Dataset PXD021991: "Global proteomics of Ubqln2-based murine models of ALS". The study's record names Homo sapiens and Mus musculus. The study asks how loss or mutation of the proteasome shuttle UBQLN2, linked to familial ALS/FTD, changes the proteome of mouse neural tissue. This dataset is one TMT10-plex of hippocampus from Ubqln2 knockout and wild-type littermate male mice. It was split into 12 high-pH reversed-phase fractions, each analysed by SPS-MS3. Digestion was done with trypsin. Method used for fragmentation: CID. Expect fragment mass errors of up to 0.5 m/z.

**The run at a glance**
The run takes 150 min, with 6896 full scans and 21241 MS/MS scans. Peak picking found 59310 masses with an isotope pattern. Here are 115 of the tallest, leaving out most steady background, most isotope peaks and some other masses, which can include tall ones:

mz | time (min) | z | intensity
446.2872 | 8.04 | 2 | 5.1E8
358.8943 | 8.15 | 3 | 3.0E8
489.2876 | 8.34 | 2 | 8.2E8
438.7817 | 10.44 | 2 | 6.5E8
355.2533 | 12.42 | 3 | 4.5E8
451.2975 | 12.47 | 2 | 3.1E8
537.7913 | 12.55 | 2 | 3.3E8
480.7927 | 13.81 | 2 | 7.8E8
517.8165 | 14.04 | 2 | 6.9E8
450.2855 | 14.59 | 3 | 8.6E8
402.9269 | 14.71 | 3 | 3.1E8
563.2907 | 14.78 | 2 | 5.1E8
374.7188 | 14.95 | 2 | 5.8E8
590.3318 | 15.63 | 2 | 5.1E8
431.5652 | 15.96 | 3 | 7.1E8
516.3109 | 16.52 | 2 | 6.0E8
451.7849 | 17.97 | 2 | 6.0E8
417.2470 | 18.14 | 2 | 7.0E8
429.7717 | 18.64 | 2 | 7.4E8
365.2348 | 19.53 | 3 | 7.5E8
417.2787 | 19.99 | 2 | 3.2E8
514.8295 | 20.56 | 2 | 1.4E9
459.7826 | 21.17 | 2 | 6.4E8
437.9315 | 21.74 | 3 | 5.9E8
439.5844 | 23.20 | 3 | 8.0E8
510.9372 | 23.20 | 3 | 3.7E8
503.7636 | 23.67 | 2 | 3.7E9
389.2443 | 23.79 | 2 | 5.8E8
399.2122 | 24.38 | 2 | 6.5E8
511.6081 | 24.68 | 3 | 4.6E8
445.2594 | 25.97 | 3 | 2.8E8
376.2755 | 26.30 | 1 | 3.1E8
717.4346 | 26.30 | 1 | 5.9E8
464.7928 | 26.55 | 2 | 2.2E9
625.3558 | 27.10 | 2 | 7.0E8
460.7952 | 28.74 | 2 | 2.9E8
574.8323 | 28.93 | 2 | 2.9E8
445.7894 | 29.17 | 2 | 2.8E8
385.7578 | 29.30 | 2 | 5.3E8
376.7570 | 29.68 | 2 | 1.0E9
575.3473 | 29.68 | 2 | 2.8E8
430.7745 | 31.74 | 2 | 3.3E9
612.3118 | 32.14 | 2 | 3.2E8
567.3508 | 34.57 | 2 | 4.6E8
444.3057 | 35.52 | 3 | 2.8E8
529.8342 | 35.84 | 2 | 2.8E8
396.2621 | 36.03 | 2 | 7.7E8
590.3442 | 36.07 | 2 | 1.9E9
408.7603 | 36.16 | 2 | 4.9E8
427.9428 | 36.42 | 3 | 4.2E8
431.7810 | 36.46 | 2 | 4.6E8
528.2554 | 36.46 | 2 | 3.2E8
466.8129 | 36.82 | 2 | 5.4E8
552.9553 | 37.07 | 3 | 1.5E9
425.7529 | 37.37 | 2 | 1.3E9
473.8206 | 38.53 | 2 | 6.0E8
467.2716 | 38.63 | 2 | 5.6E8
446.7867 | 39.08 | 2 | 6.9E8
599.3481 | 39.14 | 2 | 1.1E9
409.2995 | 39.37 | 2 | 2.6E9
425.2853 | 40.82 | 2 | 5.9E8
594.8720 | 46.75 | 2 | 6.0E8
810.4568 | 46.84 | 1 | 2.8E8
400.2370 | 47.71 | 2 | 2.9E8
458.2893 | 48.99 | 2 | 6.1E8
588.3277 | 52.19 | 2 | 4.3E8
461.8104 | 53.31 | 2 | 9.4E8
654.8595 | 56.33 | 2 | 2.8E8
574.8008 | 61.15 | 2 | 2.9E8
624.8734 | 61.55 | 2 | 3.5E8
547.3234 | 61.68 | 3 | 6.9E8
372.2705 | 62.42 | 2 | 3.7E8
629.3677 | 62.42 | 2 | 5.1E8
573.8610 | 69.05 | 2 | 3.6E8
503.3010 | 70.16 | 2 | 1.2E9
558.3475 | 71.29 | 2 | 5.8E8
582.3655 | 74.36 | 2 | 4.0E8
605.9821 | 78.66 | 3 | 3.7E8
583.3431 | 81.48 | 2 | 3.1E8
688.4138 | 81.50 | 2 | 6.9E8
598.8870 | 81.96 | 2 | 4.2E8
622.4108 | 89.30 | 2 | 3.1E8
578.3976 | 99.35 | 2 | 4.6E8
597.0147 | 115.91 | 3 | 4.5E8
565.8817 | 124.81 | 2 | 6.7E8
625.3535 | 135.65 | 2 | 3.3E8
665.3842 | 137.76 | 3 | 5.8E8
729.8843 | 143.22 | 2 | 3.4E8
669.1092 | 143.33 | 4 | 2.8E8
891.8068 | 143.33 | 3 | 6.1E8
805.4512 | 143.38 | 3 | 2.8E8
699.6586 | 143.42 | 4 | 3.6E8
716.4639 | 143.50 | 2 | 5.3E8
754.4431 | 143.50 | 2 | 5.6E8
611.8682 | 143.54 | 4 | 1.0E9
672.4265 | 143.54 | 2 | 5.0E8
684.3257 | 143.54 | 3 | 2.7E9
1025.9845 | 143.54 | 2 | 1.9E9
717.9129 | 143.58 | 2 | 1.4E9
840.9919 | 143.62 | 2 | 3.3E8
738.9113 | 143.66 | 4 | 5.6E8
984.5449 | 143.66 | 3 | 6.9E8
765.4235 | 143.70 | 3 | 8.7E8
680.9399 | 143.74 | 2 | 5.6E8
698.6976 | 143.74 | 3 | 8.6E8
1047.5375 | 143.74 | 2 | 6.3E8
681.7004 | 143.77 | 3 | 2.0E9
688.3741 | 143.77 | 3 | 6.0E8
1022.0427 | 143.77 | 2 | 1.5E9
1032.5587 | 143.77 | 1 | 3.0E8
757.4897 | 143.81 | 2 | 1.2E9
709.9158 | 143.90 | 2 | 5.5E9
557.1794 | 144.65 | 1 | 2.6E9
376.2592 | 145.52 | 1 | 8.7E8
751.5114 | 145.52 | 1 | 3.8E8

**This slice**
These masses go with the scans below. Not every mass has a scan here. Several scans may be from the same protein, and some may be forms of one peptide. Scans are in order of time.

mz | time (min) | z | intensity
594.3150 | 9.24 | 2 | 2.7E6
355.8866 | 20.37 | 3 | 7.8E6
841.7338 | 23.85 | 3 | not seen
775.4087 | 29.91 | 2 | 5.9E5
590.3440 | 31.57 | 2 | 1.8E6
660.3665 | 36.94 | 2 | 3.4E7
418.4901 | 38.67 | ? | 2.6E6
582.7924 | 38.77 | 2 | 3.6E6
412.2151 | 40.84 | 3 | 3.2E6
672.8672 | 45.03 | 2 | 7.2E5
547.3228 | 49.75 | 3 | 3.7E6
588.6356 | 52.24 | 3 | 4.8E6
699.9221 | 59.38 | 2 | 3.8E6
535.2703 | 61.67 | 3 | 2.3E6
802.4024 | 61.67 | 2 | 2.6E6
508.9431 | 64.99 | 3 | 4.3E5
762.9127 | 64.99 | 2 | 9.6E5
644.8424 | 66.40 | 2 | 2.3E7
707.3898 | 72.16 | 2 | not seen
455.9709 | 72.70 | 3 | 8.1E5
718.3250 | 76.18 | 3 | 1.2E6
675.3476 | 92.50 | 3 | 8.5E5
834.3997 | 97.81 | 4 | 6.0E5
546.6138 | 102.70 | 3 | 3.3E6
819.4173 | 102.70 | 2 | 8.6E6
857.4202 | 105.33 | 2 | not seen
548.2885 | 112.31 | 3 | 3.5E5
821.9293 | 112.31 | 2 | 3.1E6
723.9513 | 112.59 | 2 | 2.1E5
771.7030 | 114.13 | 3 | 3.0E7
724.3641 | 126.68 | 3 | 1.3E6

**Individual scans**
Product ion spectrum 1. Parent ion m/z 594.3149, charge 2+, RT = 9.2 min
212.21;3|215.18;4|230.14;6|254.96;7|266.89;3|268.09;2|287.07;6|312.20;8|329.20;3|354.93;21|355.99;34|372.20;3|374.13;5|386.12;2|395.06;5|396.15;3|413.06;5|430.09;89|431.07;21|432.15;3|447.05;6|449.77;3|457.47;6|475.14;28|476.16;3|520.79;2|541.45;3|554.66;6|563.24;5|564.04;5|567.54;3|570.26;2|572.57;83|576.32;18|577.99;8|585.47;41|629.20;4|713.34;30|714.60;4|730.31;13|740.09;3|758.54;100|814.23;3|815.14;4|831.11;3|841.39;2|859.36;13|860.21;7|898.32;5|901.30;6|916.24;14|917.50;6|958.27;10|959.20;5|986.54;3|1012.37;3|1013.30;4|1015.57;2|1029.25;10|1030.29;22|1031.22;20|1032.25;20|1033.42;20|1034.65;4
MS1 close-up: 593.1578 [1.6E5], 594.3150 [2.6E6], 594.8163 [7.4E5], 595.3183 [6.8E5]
Interpretation: [+229.1629]-GSTPGETGPR
Match confidence: almost certain, 99%
Source protein: Serine/threonine-protein kinase LMTK3 (Lmtk3, Q5XJV6)
Assigned peaks: 758.54 is b6+; 430.09 is y4+; 572.57 is b4+; 585.47 is parent-H2O++; 355.99 is b2-H2O+; 713.34 is y7+; 475.14 is b3+; 431.07 is y4+ 13C; 916.24 is b8+; 859.36 is b7+; 730.31 is a6+; 312.20 is y3-NH3+; 860.21 is b7+ 13C; 901.30 is y9+; 287.07 is b1+; 898.32 is b8-H2O+; 374.13 is b2+; 413.06 is y4-NH3+; 629.20 is b5+; 1013.30 is b9+; 814.23 is y8+; 476.16 is b3+ 13C; 329.20 is y3+; 841.39 is b7-H2O+

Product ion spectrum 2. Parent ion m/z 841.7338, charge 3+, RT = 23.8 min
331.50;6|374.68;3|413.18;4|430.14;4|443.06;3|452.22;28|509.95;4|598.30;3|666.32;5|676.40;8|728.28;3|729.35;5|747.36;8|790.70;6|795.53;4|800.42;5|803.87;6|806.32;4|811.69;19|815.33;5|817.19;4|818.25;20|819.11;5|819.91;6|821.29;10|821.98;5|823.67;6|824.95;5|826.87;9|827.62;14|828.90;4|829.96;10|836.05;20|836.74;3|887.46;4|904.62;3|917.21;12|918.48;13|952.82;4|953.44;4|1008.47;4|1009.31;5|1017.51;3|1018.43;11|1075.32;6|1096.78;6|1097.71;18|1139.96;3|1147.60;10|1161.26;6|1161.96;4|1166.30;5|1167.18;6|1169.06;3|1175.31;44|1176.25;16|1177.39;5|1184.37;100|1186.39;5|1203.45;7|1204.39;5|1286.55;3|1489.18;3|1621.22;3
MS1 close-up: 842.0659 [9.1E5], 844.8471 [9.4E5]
Interpretation: [+229.1629]-TC[+57.0215]QGAAVTGQQC[+57.0215]EGTGEEVRR
Match confidence: almost certain, 99%
Source protein: Adhesion G protein-coupled receptor B3 (Adgrb3, Q80ZF8)
Assigned peaks: 1175.31 is b20++; 452.22 is y8++; 836.05 is parent-H2O+++; 818.25 is b6+; 918.48 is b16++; 917.21 is b7+; 1018.43 is b8+; 747.36 is b5+; 676.40 is b4+; 1203.45 is b10+; 1075.32 is b9+; 803.87 is y14++; 1204.39 is b10+ 13C; 666.32 is b11++; 819.11 is b6+ 13C; 952.82 is y18++; 430.14 is y3+; 413.18 is y3-NH3+; 728.28 is y6-NH3+

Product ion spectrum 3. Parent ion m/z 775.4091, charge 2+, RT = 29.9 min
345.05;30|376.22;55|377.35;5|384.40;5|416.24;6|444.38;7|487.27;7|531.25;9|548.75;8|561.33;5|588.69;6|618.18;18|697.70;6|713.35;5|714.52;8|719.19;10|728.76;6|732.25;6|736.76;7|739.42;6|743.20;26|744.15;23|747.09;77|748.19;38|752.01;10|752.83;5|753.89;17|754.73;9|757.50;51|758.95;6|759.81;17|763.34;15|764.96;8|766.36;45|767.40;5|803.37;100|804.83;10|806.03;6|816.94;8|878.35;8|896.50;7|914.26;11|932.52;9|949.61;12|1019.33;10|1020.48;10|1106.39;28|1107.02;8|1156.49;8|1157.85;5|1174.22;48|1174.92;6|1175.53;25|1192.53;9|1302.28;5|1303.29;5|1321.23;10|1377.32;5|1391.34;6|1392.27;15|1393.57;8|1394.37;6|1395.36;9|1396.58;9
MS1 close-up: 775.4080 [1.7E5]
Interpretation: [+229.1629]-DVSSEPGTGDK[+229.1629]
Match confidence: almost certain, 99%
Source protein: Armadillo repeat containing, X-linked 4 (Armcx4, E9PWM3)
Assigned peaks: 803.37 is y6+; 747.09 is b5+; 376.22 is y1+; 1174.22 is b10+; 766.36 is parent-H2O++; 748.19 is b5+ 13C; 345.05 is b1+; 1106.39 is y9+; 618.18 is b4+; 914.26 is y7-H2O+; 719.19 is a5+; 1019.33 is y8+; 932.52 is y7+; 531.25 is b3+; 1156.49 is b10-H2O+; 416.24 is a2+; 377.35 is y1+ 13C

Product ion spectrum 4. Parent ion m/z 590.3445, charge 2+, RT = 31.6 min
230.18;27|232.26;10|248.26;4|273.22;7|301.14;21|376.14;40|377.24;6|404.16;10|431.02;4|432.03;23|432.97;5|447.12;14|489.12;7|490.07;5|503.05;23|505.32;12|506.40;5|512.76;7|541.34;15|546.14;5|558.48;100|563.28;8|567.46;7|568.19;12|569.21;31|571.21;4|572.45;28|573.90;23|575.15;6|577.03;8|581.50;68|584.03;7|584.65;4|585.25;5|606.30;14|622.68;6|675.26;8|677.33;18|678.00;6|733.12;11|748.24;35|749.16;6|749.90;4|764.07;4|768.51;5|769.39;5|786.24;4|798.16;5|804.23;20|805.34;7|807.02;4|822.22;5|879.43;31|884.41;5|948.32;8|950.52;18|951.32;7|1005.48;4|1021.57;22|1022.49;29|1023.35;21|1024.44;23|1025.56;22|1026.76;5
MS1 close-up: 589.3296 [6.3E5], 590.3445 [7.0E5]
Interpretation: [+229.1629]-AMAATEK[+229.1629]
Match confidence: almost certain, 99%
Source protein: NADH dehydrogenase [ubiquinone] 1 alpha subcomplex subunit 7 (Ndufa7, Q9Z1P6)
Assigned peaks: 581.50 is parent-H2O++; 376.14 is y1+; 748.24 is y5+; 879.43 is y6+; 432.03 is b2+; 503.05 is b3+; 301.14 is b1+; 804.23 is b6+; 677.33 is y4+; 606.30 is y3+; 505.32 is y2+; 404.16 is a2+; 675.26 is b5+; 805.34 is b6+ 13C; 273.22 is a1+; 749.16 is y5+ 13C; 377.24 is y1+ 13C; 506.40 is y2+ 13C; 432.97 is b2+ 13C; 786.24 is b6-H2O+

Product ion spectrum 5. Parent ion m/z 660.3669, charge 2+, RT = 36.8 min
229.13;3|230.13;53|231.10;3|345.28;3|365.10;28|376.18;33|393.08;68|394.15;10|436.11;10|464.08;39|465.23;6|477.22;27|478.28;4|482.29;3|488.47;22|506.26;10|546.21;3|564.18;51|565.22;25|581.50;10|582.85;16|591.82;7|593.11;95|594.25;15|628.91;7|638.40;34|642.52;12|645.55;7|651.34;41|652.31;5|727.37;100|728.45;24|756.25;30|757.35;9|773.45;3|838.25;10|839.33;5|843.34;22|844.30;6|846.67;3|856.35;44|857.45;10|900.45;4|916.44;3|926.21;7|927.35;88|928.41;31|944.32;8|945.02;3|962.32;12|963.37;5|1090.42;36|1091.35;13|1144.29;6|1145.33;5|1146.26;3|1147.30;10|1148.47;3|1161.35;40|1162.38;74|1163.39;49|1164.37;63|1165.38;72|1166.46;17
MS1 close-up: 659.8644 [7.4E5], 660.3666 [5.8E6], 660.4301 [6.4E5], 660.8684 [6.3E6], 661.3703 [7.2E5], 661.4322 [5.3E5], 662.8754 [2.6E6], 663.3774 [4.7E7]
Interpretation: [+229.1629]-YAEYSTK[+229.1629]
Match confidence: almost certain, 99%
Source protein: Diacylglycerol kinase beta (Dgkb, Q6NS52)
Assigned peaks: 727.37 is y4+; 593.11 is b3+; 927.35 is y6+; 393.08 is b1+; 564.18 is y3+; 856.35 is y5+; 651.34 is parent-H2O++; 464.08 is b2+; 376.18 is y1+; 928.41 is y6+ 13C; 756.25 is b4+; 365.10 is a1+; 477.22 is y2+; 728.45 is y4+ 13C; 843.34 is b5+; 594.25 is b3+ 13C; 436.11 is a2+; 394.15 is b1+ 13C; 838.25 is y5-H2O+; 857.45 is y5+ 13C; 757.35 is b4+ 13C; 944.32 is b6+; 926.21 is b6-H2O+; 465.23 is b2+ 13C; 844.30 is b5+ 13C; 478.28 is y2+ 13C; 546.21 is y3-H2O+; 916.44 is a6+

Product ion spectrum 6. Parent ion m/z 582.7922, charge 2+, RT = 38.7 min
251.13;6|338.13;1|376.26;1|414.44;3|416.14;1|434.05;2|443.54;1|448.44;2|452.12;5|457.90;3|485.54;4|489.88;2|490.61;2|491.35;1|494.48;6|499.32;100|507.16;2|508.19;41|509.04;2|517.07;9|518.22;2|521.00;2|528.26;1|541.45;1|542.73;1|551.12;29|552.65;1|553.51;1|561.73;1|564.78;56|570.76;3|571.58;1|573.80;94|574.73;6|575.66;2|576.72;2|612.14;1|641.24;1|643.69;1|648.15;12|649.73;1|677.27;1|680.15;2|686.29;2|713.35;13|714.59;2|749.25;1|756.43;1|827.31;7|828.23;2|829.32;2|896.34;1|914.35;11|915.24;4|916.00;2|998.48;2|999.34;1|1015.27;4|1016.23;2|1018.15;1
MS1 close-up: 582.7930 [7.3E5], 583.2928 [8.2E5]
Interpretation: [+229.1629]-GETPVNSTM
Match confidence: almost certain, 99%
Source protein: Guanine nucleotide-binding protein G(I)/G(S)/G(O) subunit gamma-3 (Gng3, P63216)
Assigned peaks: 499.32 is b3-H2O+; 573.80 is parent-H2O++; 551.12 is y5+; 713.35 is b5+; 648.15 is y6+; 914.35 is b7+; 517.07 is b3+; 827.31 is b6+; 251.13 is y2+; 452.12 is y4+; 1015.27 is b8+; 915.24 is b7+ 13C; 1016.23 is b8+ 13C; 998.48 is b8-NH3+; 828.23 is b6+ 13C; 518.22 is b3+ 13C; 999.34 is b8-NH3+ 13C

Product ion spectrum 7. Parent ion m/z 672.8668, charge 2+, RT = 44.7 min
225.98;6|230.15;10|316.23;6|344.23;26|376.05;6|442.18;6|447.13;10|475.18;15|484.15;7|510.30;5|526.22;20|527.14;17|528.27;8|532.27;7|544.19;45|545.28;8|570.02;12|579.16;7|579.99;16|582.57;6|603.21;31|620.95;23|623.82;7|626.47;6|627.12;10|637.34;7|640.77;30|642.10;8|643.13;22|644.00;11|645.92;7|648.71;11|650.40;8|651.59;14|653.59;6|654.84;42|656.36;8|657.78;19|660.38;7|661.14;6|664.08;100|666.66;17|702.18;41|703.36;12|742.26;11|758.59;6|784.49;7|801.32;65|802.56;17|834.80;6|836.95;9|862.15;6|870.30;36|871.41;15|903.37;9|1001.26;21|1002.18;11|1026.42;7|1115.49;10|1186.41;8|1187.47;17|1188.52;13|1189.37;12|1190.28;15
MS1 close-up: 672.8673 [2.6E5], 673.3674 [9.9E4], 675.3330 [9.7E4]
Interpretation: [+229.1629]-NMGAVVPQGSR
Match confidence: almost certain, 99%
Source protein: Cleavage stimulation factor subunit 2 (Cstf2, Q8BIQ5)
Assigned peaks: 664.08 is parent-H2O++; 801.32 is b6+; 544.19 is y5+; 702.18 is b5+; 870.30 is y9+; 603.21 is b4+; 344.23 is b1+; 643.13 is y6+; 1001.26 is y10+; 526.22 is y5-H2O+; 871.41 is y9+ 13C; 475.18 is b2+; 703.36 is b5+ 13C; 742.26 is y7+; 644.00 is y6+ 13C; 1002.18 is y10+ 13C; 447.13 is y4+ or a2+; 545.28 is y5+ 13C; 532.27 is b3+; 784.49 is b6-NH3+; 1026.42 is b8+; 316.23 is a1+

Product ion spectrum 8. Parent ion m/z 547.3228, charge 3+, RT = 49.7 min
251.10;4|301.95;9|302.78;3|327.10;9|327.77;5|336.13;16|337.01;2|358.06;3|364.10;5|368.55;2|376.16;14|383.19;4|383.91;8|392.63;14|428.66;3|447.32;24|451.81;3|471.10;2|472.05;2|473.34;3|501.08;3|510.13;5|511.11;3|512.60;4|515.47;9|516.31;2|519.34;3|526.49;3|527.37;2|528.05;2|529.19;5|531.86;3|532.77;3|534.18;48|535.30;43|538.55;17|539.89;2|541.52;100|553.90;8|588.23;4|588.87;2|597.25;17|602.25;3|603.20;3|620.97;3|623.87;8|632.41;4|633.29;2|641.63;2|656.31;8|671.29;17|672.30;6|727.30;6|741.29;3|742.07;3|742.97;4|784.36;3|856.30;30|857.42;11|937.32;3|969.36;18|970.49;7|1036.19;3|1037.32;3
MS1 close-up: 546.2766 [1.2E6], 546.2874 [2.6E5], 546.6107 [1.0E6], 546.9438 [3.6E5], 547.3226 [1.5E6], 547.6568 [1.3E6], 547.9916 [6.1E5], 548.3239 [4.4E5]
Interpretation: [+229.1629]-QLGQAEIHSAK[+229.1629]
Match confidence: almost certain, 99%
Source protein: Membrane-associated guanylate kinase, WW and PDZ domain-containing protein 3 (Magi3, Q9EQJ9)
Assigned peaks: 541.52 is parent-H2O+++; 534.18 is y3+; 856.30 is b6+; 447.32 is y2+; 969.36 is b7+; 671.29 is y4+; 597.25 is b9++; 336.13 is y4++; 392.63 is y5++; 376.16 is y1+; 857.42 is b6+ 13C; 553.90 is b8++; 656.31 is b4+; 970.49 is b7+ 13C; 727.30 is b5+; 672.30 is y4+ 13C; 364.10 is b5++; 428.66 is b6++; 784.36 is y5+; 358.06 is b1+

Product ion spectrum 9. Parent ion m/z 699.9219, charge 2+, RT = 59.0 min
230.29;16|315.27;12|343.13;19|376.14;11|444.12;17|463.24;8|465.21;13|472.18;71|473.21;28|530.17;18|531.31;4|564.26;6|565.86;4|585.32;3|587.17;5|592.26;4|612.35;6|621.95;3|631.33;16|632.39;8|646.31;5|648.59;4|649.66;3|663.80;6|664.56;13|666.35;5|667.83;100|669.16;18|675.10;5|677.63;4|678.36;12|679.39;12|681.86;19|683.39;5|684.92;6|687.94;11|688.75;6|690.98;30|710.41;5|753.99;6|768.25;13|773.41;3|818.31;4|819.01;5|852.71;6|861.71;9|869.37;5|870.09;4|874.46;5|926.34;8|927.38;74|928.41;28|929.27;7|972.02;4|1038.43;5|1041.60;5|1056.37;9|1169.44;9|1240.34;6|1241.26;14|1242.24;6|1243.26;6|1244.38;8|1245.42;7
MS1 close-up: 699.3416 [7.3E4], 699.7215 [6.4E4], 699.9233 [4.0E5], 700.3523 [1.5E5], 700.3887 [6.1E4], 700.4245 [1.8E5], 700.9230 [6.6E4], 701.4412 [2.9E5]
Interpretation: [+229.1629]-LEPGAATGPK[+229.1629]
Match confidence: almost certain, 99%
Source protein: Membrane-associated phosphatidylinositol transfer protein 2 (Pitpnm2, Q6ZPQ6)
Assigned peaks: 927.38 is y8+; 472.18 is b2+; 690.98 is parent-H2O++; 928.41 is y8+ 13C; 473.21 is y2+; 343.13 is b1+; 530.17 is y3+; 444.12 is a2+; 631.33 is y4+; 768.25 is b6+; 315.27 is a1+; 376.14 is y1+; 1056.37 is y9+; 926.34 is b8+; 632.39 is y4+ 13C; 1038.43 is y9-H2O+; 869.37 is b7+; 531.31 is y3+ 13C; 773.41 is y6+

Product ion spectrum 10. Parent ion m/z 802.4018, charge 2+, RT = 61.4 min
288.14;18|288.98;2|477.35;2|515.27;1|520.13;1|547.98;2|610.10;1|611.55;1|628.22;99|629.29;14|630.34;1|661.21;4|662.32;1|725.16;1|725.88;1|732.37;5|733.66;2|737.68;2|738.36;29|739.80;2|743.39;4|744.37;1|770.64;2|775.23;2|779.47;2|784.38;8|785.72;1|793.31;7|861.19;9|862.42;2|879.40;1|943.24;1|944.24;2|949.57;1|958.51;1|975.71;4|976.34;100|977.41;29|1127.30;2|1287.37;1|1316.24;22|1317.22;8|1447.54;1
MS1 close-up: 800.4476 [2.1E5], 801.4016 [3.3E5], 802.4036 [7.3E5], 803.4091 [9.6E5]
Interpretation: [+229.1629]-SC[+57.0215]ALAEDPQDLR
Match confidence: almost certain, 99%
Source protein: Cell division cycle and apoptosis regulator protein 1 (Ccar1, Q8CH18)
Assigned peaks: 976.34 is b7+; 628.22 is y5+; 977.41 is b7+ 13C; 1316.24 is b10+; 288.14 is y2+; 629.29 is y5+ 13C; 861.19 is b6+; 1317.22 is b10+ 13C; 793.31 is parent-H2O++; 732.37 is b5+; 661.21 is b4+; 743.39 is y6+; 477.35 is b2+; 1127.30 is y10+; 662.32 is b4+ 13C; 744.37 is y6+ 13C

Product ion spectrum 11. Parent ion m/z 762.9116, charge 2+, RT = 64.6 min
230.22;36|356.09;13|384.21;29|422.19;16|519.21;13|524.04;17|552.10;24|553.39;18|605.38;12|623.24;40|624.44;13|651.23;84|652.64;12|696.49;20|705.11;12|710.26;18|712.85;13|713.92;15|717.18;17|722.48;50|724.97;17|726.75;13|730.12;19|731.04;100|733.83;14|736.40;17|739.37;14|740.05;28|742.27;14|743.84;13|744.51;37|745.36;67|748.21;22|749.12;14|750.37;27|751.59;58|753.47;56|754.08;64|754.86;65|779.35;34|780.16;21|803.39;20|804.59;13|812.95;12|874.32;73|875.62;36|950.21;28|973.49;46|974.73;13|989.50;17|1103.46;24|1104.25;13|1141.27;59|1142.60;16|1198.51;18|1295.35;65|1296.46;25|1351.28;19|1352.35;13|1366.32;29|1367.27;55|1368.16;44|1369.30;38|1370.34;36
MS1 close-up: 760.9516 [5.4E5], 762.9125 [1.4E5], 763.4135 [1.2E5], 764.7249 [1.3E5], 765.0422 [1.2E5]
Interpretation: [+229.1629]-PGPAVAGPLNSC[+57.0215]R
Match confidence: almost certain, 99%
Source protein: F-box only protein 41 (Fbxo41, Q6NS60)
Assigned peaks: 651.23 is b5+; 874.32 is y8+; 754.86 is parent-NH3++; 754.08 is parent-H2O++; 1141.27 is y11+; 722.48 is b6+; 973.49 is y9+; 779.35 is b7+; 384.21 is b2+; 552.10 is b4+; 1103.46 is b10+; 780.16 is b7+ 13C; 803.39 is y7+; 1198.51 is y12+; 989.50 is b9+; 422.19 is y3+; 356.09 is a2+; 519.21 is y4-NH3+

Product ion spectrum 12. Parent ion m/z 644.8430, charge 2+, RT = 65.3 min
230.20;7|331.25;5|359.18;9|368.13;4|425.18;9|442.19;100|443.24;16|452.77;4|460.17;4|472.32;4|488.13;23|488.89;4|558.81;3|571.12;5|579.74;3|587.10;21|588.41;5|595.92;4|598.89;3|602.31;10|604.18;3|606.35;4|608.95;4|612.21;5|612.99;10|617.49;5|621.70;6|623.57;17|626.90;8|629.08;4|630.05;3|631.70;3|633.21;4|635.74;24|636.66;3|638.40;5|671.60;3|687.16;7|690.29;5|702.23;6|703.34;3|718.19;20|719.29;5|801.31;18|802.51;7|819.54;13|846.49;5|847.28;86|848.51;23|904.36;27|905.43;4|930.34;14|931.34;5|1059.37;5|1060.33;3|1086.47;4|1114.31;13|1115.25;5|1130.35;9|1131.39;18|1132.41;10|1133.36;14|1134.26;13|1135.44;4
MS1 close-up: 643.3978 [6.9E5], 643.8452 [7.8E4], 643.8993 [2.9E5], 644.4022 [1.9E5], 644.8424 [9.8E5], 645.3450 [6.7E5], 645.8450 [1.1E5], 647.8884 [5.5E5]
Interpretation: [+229.1629]-EEVMEGPLR
Match confidence: almost certain, 99%
Source protein: Intercellular adhesion molecule 5 (Icam5, Q60625)
Assigned peaks: 442.19 is y4+; 847.28 is b5+; 904.36 is b6+; 635.74 is parent-H2O++; 488.13 is b2+; 587.10 is b3+; 718.19 is b4+; 801.31 is y7+; 443.24 is y4+ 13C; 930.34 is y8+; 1114.31 is b8+; 359.18 is b1+; 425.18 is y4-NH3+; 802.51 is y7+ 13C; 702.23 is y6+; 931.34 is y8+ 13C; 571.12 is y5+; 331.25 is a1+; 1115.25 is b8+ 13C; 719.29 is b4+ 13C; 690.29 is a4+; 905.43 is b6+ 13C; 368.13 is y3-NH3+; 460.17 is a2+; 1086.47 is a8+; 703.34 is y6+ 13C

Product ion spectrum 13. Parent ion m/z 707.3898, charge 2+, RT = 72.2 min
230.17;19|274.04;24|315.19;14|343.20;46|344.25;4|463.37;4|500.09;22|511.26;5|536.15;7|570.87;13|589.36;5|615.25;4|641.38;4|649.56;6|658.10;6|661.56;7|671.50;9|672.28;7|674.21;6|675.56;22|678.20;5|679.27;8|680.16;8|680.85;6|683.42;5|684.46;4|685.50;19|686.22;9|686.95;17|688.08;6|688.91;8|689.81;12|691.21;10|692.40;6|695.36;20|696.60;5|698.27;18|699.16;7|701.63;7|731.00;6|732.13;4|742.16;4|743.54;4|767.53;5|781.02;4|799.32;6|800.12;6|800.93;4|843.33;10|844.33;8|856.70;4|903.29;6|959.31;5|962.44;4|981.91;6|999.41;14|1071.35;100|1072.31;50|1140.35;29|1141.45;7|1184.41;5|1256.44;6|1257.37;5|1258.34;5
Interpretation: [+229.1629]-LPAC[+57.0215]ATPAEVR
Match confidence: almost certain, 98%
Source protein: Leucine-rich repeat and immunoglobulin-like domain-containing nogo receptor-interacting protein 3 (Lingo3, Q6GQU6)
Assigned peaks: 1071.35 is y10+; 1072.31 is y10+ 13C; 343.20 is b1+; 1140.35 is b9+; 274.04 is y2+; 698.27 is parent-H2O++; 315.19 is a1+; 843.33 is b6+; 671.50 is b4+; 1141.45 is b9+ 13C; 536.15 is y10++; 903.29 is y8+; 511.26 is b3+; 742.16 is b5+

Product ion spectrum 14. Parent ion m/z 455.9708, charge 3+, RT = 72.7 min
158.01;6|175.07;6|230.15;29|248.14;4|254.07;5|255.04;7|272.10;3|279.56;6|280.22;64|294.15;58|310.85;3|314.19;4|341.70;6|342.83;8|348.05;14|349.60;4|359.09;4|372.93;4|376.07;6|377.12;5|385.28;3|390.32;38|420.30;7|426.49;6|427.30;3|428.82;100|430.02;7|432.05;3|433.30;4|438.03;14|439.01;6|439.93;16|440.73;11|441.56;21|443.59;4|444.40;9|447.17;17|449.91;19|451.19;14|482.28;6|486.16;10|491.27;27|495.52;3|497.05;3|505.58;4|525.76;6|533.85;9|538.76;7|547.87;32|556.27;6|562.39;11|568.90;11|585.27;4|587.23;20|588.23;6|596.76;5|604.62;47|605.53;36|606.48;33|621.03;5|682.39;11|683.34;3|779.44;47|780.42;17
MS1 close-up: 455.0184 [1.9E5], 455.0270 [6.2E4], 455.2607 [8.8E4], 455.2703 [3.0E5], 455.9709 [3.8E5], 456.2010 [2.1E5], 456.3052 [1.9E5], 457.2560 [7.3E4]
Interpretation: [+229.1629]-K[+229.1629]PPVTLPR
Match confidence: almost certain, 99%
Source protein: RIKEN cDNA 2900026A02 gene (2900026A02Rik, A0A1B0GR85)
Assigned peaks: 294.15 is b1++; 779.44 is y7+; 390.32 is y7++; 547.87 is b6++; 491.27 is b5++; 587.23 is b1+ or b7-H2O++; 449.91 is parent-H2O+++; 780.42 is y7+ 13C; 682.39 is y6+; 486.16 is y4+; 342.83 is b2++; 175.07 is y1+; 341.70 is y6++; 585.27 is y5+; 272.10 is y2+; 385.28 is y3+; 683.34 is y6+ 13C

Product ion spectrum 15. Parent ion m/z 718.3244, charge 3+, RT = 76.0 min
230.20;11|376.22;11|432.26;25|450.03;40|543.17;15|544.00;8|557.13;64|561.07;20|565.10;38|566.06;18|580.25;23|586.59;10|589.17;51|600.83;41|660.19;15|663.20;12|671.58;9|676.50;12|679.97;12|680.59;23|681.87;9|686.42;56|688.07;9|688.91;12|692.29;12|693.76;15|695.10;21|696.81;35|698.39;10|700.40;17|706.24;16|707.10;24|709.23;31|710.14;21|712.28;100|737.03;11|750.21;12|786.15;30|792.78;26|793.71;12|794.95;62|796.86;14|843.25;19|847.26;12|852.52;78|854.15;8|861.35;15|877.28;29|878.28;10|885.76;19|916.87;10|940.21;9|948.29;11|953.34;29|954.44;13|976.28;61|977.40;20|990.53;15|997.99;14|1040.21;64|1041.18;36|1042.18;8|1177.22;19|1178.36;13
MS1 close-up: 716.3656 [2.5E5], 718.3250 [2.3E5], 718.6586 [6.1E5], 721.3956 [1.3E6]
Interpretation: [+229.1629]-SDEVGC[+57.0215]VHSC[+57.0215]LDDQFR
Match confidence: almost certain, 99%
Source protein: Low-density lipoprotein receptor-related protein 1B (Lrp1b, Q9JI18)
Assigned peaks: 712.28 is parent-H2O+++; 852.52 is b13++; 1040.21 is y8+; 557.13 is b8++; 794.95 is b12++; 976.28 is b7+; 589.17 is y9++; 600.83 is b9++; 450.03 is y3+; 565.10 is y4+; 1041.18 is y8+ 13C; 953.34 is y7+; 877.28 is b6+; 432.26 is b2+ or y3-H2O+; 680.59 is b10++; 977.40 is b7+ 13C; 561.07 is b3+; 1177.22 is y9+; 843.25 is b13-H2O++; 566.06 is y4+ 13C; 660.19 is b4+; 861.35 is y14++; 543.17 is b3-H2O+; 796.86 is y13++; 1178.36 is y9+ 13C; 954.44 is y7+ 13C; 663.20 is y5-NH3+; 878.28 is b6+ 13C

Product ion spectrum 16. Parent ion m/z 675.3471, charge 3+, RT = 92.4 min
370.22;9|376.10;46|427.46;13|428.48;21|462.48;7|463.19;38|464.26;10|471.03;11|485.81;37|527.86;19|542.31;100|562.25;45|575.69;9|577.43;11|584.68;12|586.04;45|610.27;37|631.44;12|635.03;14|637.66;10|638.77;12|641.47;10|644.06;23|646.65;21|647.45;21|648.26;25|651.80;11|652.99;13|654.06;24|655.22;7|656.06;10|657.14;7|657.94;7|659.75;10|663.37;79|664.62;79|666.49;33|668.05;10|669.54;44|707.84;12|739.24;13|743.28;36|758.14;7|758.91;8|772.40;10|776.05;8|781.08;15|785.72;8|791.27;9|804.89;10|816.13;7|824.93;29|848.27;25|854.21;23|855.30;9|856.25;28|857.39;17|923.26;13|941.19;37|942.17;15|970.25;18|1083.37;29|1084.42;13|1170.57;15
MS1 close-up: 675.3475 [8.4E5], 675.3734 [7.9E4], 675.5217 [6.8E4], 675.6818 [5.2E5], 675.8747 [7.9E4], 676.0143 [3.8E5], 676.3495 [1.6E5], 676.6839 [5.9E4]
Interpretation: [+229.1629]-DDPSVINISDEM[+15.9949]SK[+229.1629]
Match confidence: almost certain, 99%
Source protein: Sodium-driven chloride bicarbonate exchanger (Slc4a10, Q5DTL9)
Assigned peaks: 542.31 is b8++; 376.10 is y1+; 586.04 is b9++; 669.54 is parent-H2O+++; 463.19 is y2+; 941.19 is y6+; 610.27 is y3+; 485.81 is b7++; 743.28 is b5+; 824.93 is b13++; 1083.37 is b8+; 856.25 is b6+; 644.06 is b4+; 854.21 is y5+; 527.86 is y7++; 970.25 is b7+; 857.39 is b6+ 13C; 781.08 is b12++; 942.17 is y6+ 13C; 1170.57 is b9+; 1084.42 is b8+ 13C; 923.26 is y6-H2O+; 739.24 is y4+; 584.68 is y8++; 707.84 is b11++; 471.03 is y6++; 772.40 is b12-H2O++; 464.26 is y2+ 13C; 641.47 is y9++; 855.30 is y5+ 13C; 370.22 is y4++

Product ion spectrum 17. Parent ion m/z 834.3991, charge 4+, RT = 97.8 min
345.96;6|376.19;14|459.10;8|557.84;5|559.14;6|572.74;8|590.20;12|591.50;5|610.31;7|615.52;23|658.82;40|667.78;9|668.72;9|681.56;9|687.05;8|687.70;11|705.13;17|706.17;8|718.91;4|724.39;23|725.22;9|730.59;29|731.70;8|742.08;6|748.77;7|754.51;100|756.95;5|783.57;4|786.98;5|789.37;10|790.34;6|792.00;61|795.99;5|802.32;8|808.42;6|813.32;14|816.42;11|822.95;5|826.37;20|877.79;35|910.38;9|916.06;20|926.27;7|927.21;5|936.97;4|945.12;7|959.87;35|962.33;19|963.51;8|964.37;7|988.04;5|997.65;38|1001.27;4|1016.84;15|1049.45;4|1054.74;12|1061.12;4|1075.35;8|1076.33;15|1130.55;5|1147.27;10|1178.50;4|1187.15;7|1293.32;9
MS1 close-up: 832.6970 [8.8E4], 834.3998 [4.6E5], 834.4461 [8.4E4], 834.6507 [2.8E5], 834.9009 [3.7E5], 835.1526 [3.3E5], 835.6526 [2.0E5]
Interpretation: [+229.1629]-LTDTSK[+229.1629]DDENHEESEALQEDMLGNR
Match confidence: almost certain, 99%
Source protein: Cell division cycle and apoptosis regulator protein 1 (Ccar1, Q8CH18)
Assigned peaks: 792.00 is b17+++; 658.82 is b13+++ or b8-H2O++; 959.87 is b21+++; 877.79 is b19+++; 730.59 is b15+++; 615.52 is b12+++; 916.06 is b20+++; 962.33 is y8+; 705.13 is y6+; 590.20 is y5+; 816.42 is y7-H2O+; 789.37 is b10++; 681.56 is y12++ or b14-H2O+++; 667.78 is b8++ or y17+++; 963.51 is y8+ 13C; 1075.35 is y9+; 706.17 is y6+ 13C; 459.10 is y4+; 610.31 is b7++; 1187.15 is b17++; 559.14 is b3+; 345.96 is y3+; 1130.55 is b16++

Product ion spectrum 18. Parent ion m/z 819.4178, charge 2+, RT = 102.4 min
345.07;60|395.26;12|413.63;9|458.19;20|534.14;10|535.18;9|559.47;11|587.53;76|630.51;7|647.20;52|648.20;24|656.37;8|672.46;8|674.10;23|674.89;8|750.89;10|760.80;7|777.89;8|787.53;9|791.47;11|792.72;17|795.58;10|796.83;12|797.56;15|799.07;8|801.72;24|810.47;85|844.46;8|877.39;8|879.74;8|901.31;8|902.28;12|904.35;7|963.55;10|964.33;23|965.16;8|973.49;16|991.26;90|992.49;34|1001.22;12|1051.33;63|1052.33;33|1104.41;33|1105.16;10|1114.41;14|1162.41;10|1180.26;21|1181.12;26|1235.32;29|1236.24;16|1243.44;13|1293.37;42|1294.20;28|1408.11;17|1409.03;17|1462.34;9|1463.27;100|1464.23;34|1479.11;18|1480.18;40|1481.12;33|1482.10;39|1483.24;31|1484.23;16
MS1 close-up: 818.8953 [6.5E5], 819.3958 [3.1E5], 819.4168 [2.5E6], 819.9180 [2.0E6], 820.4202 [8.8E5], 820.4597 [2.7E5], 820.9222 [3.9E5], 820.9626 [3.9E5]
Interpretation: [+229.1629]-DIESSTEIMLDR
Match confidence: almost certain, 99%
Source protein: Diacylglycerol kinase beta (Dgkb, Q6NS52)
Assigned peaks: 991.26 is b7+; 810.47 is parent-H2O++; 1051.33 is y9+; 345.07 is b1+; 647.20 is y5+; 1293.37 is y11+; 1104.41 is b8+; 1052.33 is y9+ 13C; 1235.32 is b9+; 1294.20 is y11+ 13C; 648.20 is y5+ 13C; 674.10 is b4+; 964.33 is y8+; 1180.26 is y10+; 458.19 is b2+; 1236.24 is b9+ 13C; 1162.41 is y10-H2O+; 534.14 is y4+; 965.16 is y8+ 13C; 656.37 is b4-H2O+; 877.39 is y7+

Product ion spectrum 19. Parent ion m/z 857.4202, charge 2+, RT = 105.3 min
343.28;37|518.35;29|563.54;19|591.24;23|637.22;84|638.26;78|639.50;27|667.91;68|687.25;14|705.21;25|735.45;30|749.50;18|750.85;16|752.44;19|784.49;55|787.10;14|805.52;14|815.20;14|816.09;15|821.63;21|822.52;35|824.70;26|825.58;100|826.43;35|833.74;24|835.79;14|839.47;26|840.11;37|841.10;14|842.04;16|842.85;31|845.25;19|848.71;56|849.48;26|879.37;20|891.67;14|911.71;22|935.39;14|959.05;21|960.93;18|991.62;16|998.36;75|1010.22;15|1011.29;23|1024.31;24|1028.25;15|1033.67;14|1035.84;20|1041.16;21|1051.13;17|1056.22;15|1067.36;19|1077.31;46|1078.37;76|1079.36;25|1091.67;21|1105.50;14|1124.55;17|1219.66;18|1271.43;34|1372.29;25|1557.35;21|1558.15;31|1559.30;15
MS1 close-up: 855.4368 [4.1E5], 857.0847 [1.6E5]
Interpretation: [+229.1629]-LTFLEEDSQSC[+57.0215]R
Match confidence: almost certain, 98%
Source protein: MMS19 nucleotide excision repair protein homolog (Mms19, Q9D071)
Assigned peaks: 637.22 is y5+; 848.71 is parent-H2O++; 1077.31 is b7+; 343.28 is b1+; 591.24 is b3+; 752.44 is y6+; 1010.22 is y8+; 1105.50 is y9-H2O+; 805.52 is a5+

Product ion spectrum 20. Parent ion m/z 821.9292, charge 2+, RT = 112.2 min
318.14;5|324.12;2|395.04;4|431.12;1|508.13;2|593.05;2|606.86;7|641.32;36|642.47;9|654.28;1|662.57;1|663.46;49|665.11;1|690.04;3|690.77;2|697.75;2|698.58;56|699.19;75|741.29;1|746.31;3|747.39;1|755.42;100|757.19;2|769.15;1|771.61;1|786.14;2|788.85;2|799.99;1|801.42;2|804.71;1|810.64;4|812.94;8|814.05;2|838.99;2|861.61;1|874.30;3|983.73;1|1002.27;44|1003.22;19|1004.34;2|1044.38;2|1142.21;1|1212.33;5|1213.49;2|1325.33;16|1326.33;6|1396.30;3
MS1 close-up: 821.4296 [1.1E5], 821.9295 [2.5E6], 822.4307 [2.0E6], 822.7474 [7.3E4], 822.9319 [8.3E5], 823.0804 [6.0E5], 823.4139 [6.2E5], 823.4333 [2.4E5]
Interpretation: [+229.1629]-GENENTQPLLALD
Match confidence: highly likely, 90%
Source protein: Clavesin-1 (Clvs1, Q9D4C9)
Assigned peaks: 1002.27 is b7+; 641.32 is y6+; 1003.22 is b7+ 13C; 1325.33 is b10+; 642.47 is y6+ 13C; 812.94 is parent-H2O++; 1326.33 is b10+ 13C; 1212.33 is b9+; 318.14 is y3+; 1396.30 is b11+; 874.30 is b6+; 1213.49 is b9+ 13C

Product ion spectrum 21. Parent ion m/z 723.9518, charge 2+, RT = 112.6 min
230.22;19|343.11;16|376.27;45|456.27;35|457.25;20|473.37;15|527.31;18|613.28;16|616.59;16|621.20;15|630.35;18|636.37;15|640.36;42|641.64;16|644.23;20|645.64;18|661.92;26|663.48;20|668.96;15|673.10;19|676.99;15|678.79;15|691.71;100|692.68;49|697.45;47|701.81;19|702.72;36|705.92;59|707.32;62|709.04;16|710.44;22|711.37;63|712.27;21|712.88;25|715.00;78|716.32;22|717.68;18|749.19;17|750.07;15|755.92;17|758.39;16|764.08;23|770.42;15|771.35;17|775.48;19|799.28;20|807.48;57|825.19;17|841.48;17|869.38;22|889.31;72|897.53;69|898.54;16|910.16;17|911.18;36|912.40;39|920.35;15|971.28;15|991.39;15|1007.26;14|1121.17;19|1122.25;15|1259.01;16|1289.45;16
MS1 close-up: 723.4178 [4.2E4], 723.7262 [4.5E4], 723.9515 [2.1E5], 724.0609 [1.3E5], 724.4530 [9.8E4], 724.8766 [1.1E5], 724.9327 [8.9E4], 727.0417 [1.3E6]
Interpretation: [+229.1629]-LLALGSGETK[+229.1629]
Match confidence: almost certain, 99%
Source protein: Armadillo repeat containing, X-linked 4 (Armcx4, E9PWM3)
Assigned peaks: 715.00 is parent-H2O++; 807.48 is y6+; 697.45 is b5+; 376.27 is y1+; 640.36 is b4+; 456.27 is b2+; 663.48 is y4+; 527.31 is b3+; 841.48 is b7+; 343.11 is b1+; 991.39 is y8+

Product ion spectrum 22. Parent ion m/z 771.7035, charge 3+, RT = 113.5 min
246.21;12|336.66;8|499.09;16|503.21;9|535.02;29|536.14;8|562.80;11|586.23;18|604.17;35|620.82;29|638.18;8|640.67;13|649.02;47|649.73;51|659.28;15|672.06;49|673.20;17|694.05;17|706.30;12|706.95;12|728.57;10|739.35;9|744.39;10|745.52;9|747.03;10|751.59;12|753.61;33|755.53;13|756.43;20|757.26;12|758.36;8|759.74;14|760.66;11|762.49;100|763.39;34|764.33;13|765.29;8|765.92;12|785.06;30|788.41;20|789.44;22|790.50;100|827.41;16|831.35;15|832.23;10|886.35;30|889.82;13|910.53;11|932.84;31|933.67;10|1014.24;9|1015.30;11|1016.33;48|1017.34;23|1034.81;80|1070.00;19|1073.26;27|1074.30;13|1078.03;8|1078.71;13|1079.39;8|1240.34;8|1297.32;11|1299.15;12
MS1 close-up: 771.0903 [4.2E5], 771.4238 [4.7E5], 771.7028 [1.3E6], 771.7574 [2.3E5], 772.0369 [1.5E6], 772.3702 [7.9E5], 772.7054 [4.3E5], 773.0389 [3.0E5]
Interpretation: [+229.1629]-SWTWPEGPEQTLHC[+57.0215]EAR
Match confidence: almost certain, 99%
Source protein: Intercellular adhesion molecule 5 (Icam5, Q60625)
Assigned peaks: 762.49 is y13++; 1034.81 is b15++; 649.73 is y11++; 672.06 is y5+; 1016.33 is b6+; 604.17 is b3+; 785.06 is y6+; 886.35 is y7+; 620.82 is y10++; 535.02 is y4+; 1073.26 is b7+; 1017.34 is b6+ 13C; 1070.00 is b16++; 586.23 is b3-H2O+ or b8++; 673.20 is y5+ 13C; 1074.30 is b7+ 13C; 889.82 is b13++; 246.21 is y2+; 765.92 is parent-H2O+++; 1297.32 is y11+; 1014.24 is y8+; 503.21 is b2+; 336.66 is y5++; 1240.34 is y10+; 536.14 is y4+ 13C

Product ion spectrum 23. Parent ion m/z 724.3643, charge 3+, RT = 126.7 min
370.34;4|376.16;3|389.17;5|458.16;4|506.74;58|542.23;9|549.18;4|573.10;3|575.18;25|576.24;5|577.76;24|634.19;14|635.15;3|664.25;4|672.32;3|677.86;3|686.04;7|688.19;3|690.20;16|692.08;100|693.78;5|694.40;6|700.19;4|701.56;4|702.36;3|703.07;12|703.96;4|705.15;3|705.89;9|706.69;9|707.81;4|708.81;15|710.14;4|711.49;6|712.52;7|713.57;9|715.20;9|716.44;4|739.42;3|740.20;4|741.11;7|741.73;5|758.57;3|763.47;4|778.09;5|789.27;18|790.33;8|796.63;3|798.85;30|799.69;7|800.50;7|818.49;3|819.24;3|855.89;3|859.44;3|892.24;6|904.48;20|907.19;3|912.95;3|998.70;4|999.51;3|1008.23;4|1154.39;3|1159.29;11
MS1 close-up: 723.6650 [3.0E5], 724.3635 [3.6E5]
Interpretation: [+229.1629]-RGFFC[+57.0215]DAALDVDGETLR
Match confidence: almost certain, 99%
Source protein: Intercellular adhesion molecule 5 (Icam5, Q60625)
Assigned peaks: 692.08 is b10++; 506.74 is b6++; 798.85 is b12++; 575.18 is y5+; 577.76 is b8++; 904.48 is y8+; 789.27 is y7+; 690.20 is y6+; 708.81 is y13-H2O++; 634.19 is b9++; 542.23 is b7++; 790.33 is y7+ 13C; 389.17 is y3+; 576.24 is y5+ 13C; 1154.39 is b8+

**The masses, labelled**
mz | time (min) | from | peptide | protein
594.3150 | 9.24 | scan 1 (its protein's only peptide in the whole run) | [+229.1629]-GSTPGETGPR | Lmtk3 (rests on one peptide)
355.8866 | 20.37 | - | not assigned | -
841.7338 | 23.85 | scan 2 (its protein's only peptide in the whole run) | [+229.1629]-TC[+57.0215]QGAAVTGQQC[+57.0215]EGTGEEVRR | Adgrb3 (rests on one peptide)
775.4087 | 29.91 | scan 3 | [+229.1629]-DVSSEPGTGDK[+229.1629] | Armcx4
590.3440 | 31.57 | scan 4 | [+229.1629]-AMAATEK[+229.1629] | Ndufa7
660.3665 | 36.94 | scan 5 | [+229.1629]-YAEYSTK[+229.1629] | Dgkb
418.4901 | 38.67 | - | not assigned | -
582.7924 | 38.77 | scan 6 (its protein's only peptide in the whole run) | [+229.1629]-GETPVNSTM | Gng3 (rests on one peptide)
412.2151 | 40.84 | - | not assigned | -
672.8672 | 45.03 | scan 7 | [+229.1629]-NMGAVVPQGSR | Cstf2
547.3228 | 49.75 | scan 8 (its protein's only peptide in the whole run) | [+229.1629]-QLGQAEIHSAK[+229.1629] | Magi3 (rests on one peptide)
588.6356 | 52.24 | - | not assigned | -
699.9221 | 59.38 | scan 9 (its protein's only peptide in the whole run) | [+229.1629]-LEPGAATGPK[+229.1629] | Pitpnm2 (rests on one peptide)
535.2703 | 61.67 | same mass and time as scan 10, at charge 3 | [+229.1629]-SC[+57.0215]ALAEDPQDLR | Ccar1
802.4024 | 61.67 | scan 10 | [+229.1629]-SC[+57.0215]ALAEDPQDLR | Ccar1
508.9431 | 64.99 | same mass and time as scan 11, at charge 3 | [+229.1629]-PGPAVAGPLNSC[+57.0215]R | Fbxo41
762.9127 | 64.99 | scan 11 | [+229.1629]-PGPAVAGPLNSC[+57.0215]R | Fbxo41
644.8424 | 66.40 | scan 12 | [+229.1629]-EEVMEGPLR | Icam5
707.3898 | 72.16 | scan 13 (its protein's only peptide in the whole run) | [+229.1629]-LPAC[+57.0215]ATPAEVR | Lingo3 (rests on one peptide)
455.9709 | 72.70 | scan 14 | [+229.1629]-K[+229.1629]PPVTLPR | RIKEN cDNA 2900026A02 gene (A0A1B0GR85)
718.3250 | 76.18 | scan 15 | [+229.1629]-SDEVGC[+57.0215]VHSC[+57.0215]LDDQFR | Lrp1b
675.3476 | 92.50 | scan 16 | [+229.1629]-DDPSVINISDEM[+15.9949]SK[+229.1629] | Slc4a10
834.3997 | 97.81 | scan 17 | [+229.1629]-LTDTSK[+229.1629]DDENHEESEALQEDMLGNR | Ccar1
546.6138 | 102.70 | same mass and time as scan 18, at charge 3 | [+229.1629]-DIESSTEIMLDR | Dgkb
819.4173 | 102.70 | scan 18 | [+229.1629]-DIESSTEIMLDR | Dgkb
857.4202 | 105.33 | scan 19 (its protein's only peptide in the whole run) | [+229.1629]-LTFLEEDSQSC[+57.0215]R | Mms19 (rests on one peptide)
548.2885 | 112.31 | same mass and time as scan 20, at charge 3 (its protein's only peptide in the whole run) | [+229.1629]-GENENTQPLLALD | Clvs1 (rests on one peptide)
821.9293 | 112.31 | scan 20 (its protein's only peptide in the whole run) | [+229.1629]-GENENTQPLLALD | Clvs1 (rests on one peptide)
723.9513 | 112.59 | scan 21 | [+229.1629]-LLALGSGETK[+229.1629] | Armcx4
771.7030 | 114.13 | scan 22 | [+229.1629]-SWTWPEGPEQTLHC[+57.0215]EAR | Icam5
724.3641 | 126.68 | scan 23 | [+229.1629]-RGFFC[+57.0215]DAALDVDGETLR | Icam5

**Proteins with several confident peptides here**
- Scans 3 and 21: 2 peptides of Armadillo repeat containing, X-linked 4 (Armcx4, E9PWM3). These scans cover residues 1988-1998 and 2237-2246 of its 2356 residues.
- Scans 5 and 18: 2 peptides of Diacylglycerol kinase beta (Dgkb, Q6NS52). These scans cover residues 21-27 and 548-559 of its 802 residues.
- Scans 10 and 17: 2 peptides of Cell division cycle and apoptosis regulator protein 1 (Ccar1, Q8CH18). These scans cover residues 461-472 and 975-999 of its 1146 residues.
- Scans 12, 22 and 23: 3 peptides of Intercellular adhesion molecule 5 (Icam5, Q60625). These scans cover residues 379-395, 418-434 and 532-540 of its 917 residues.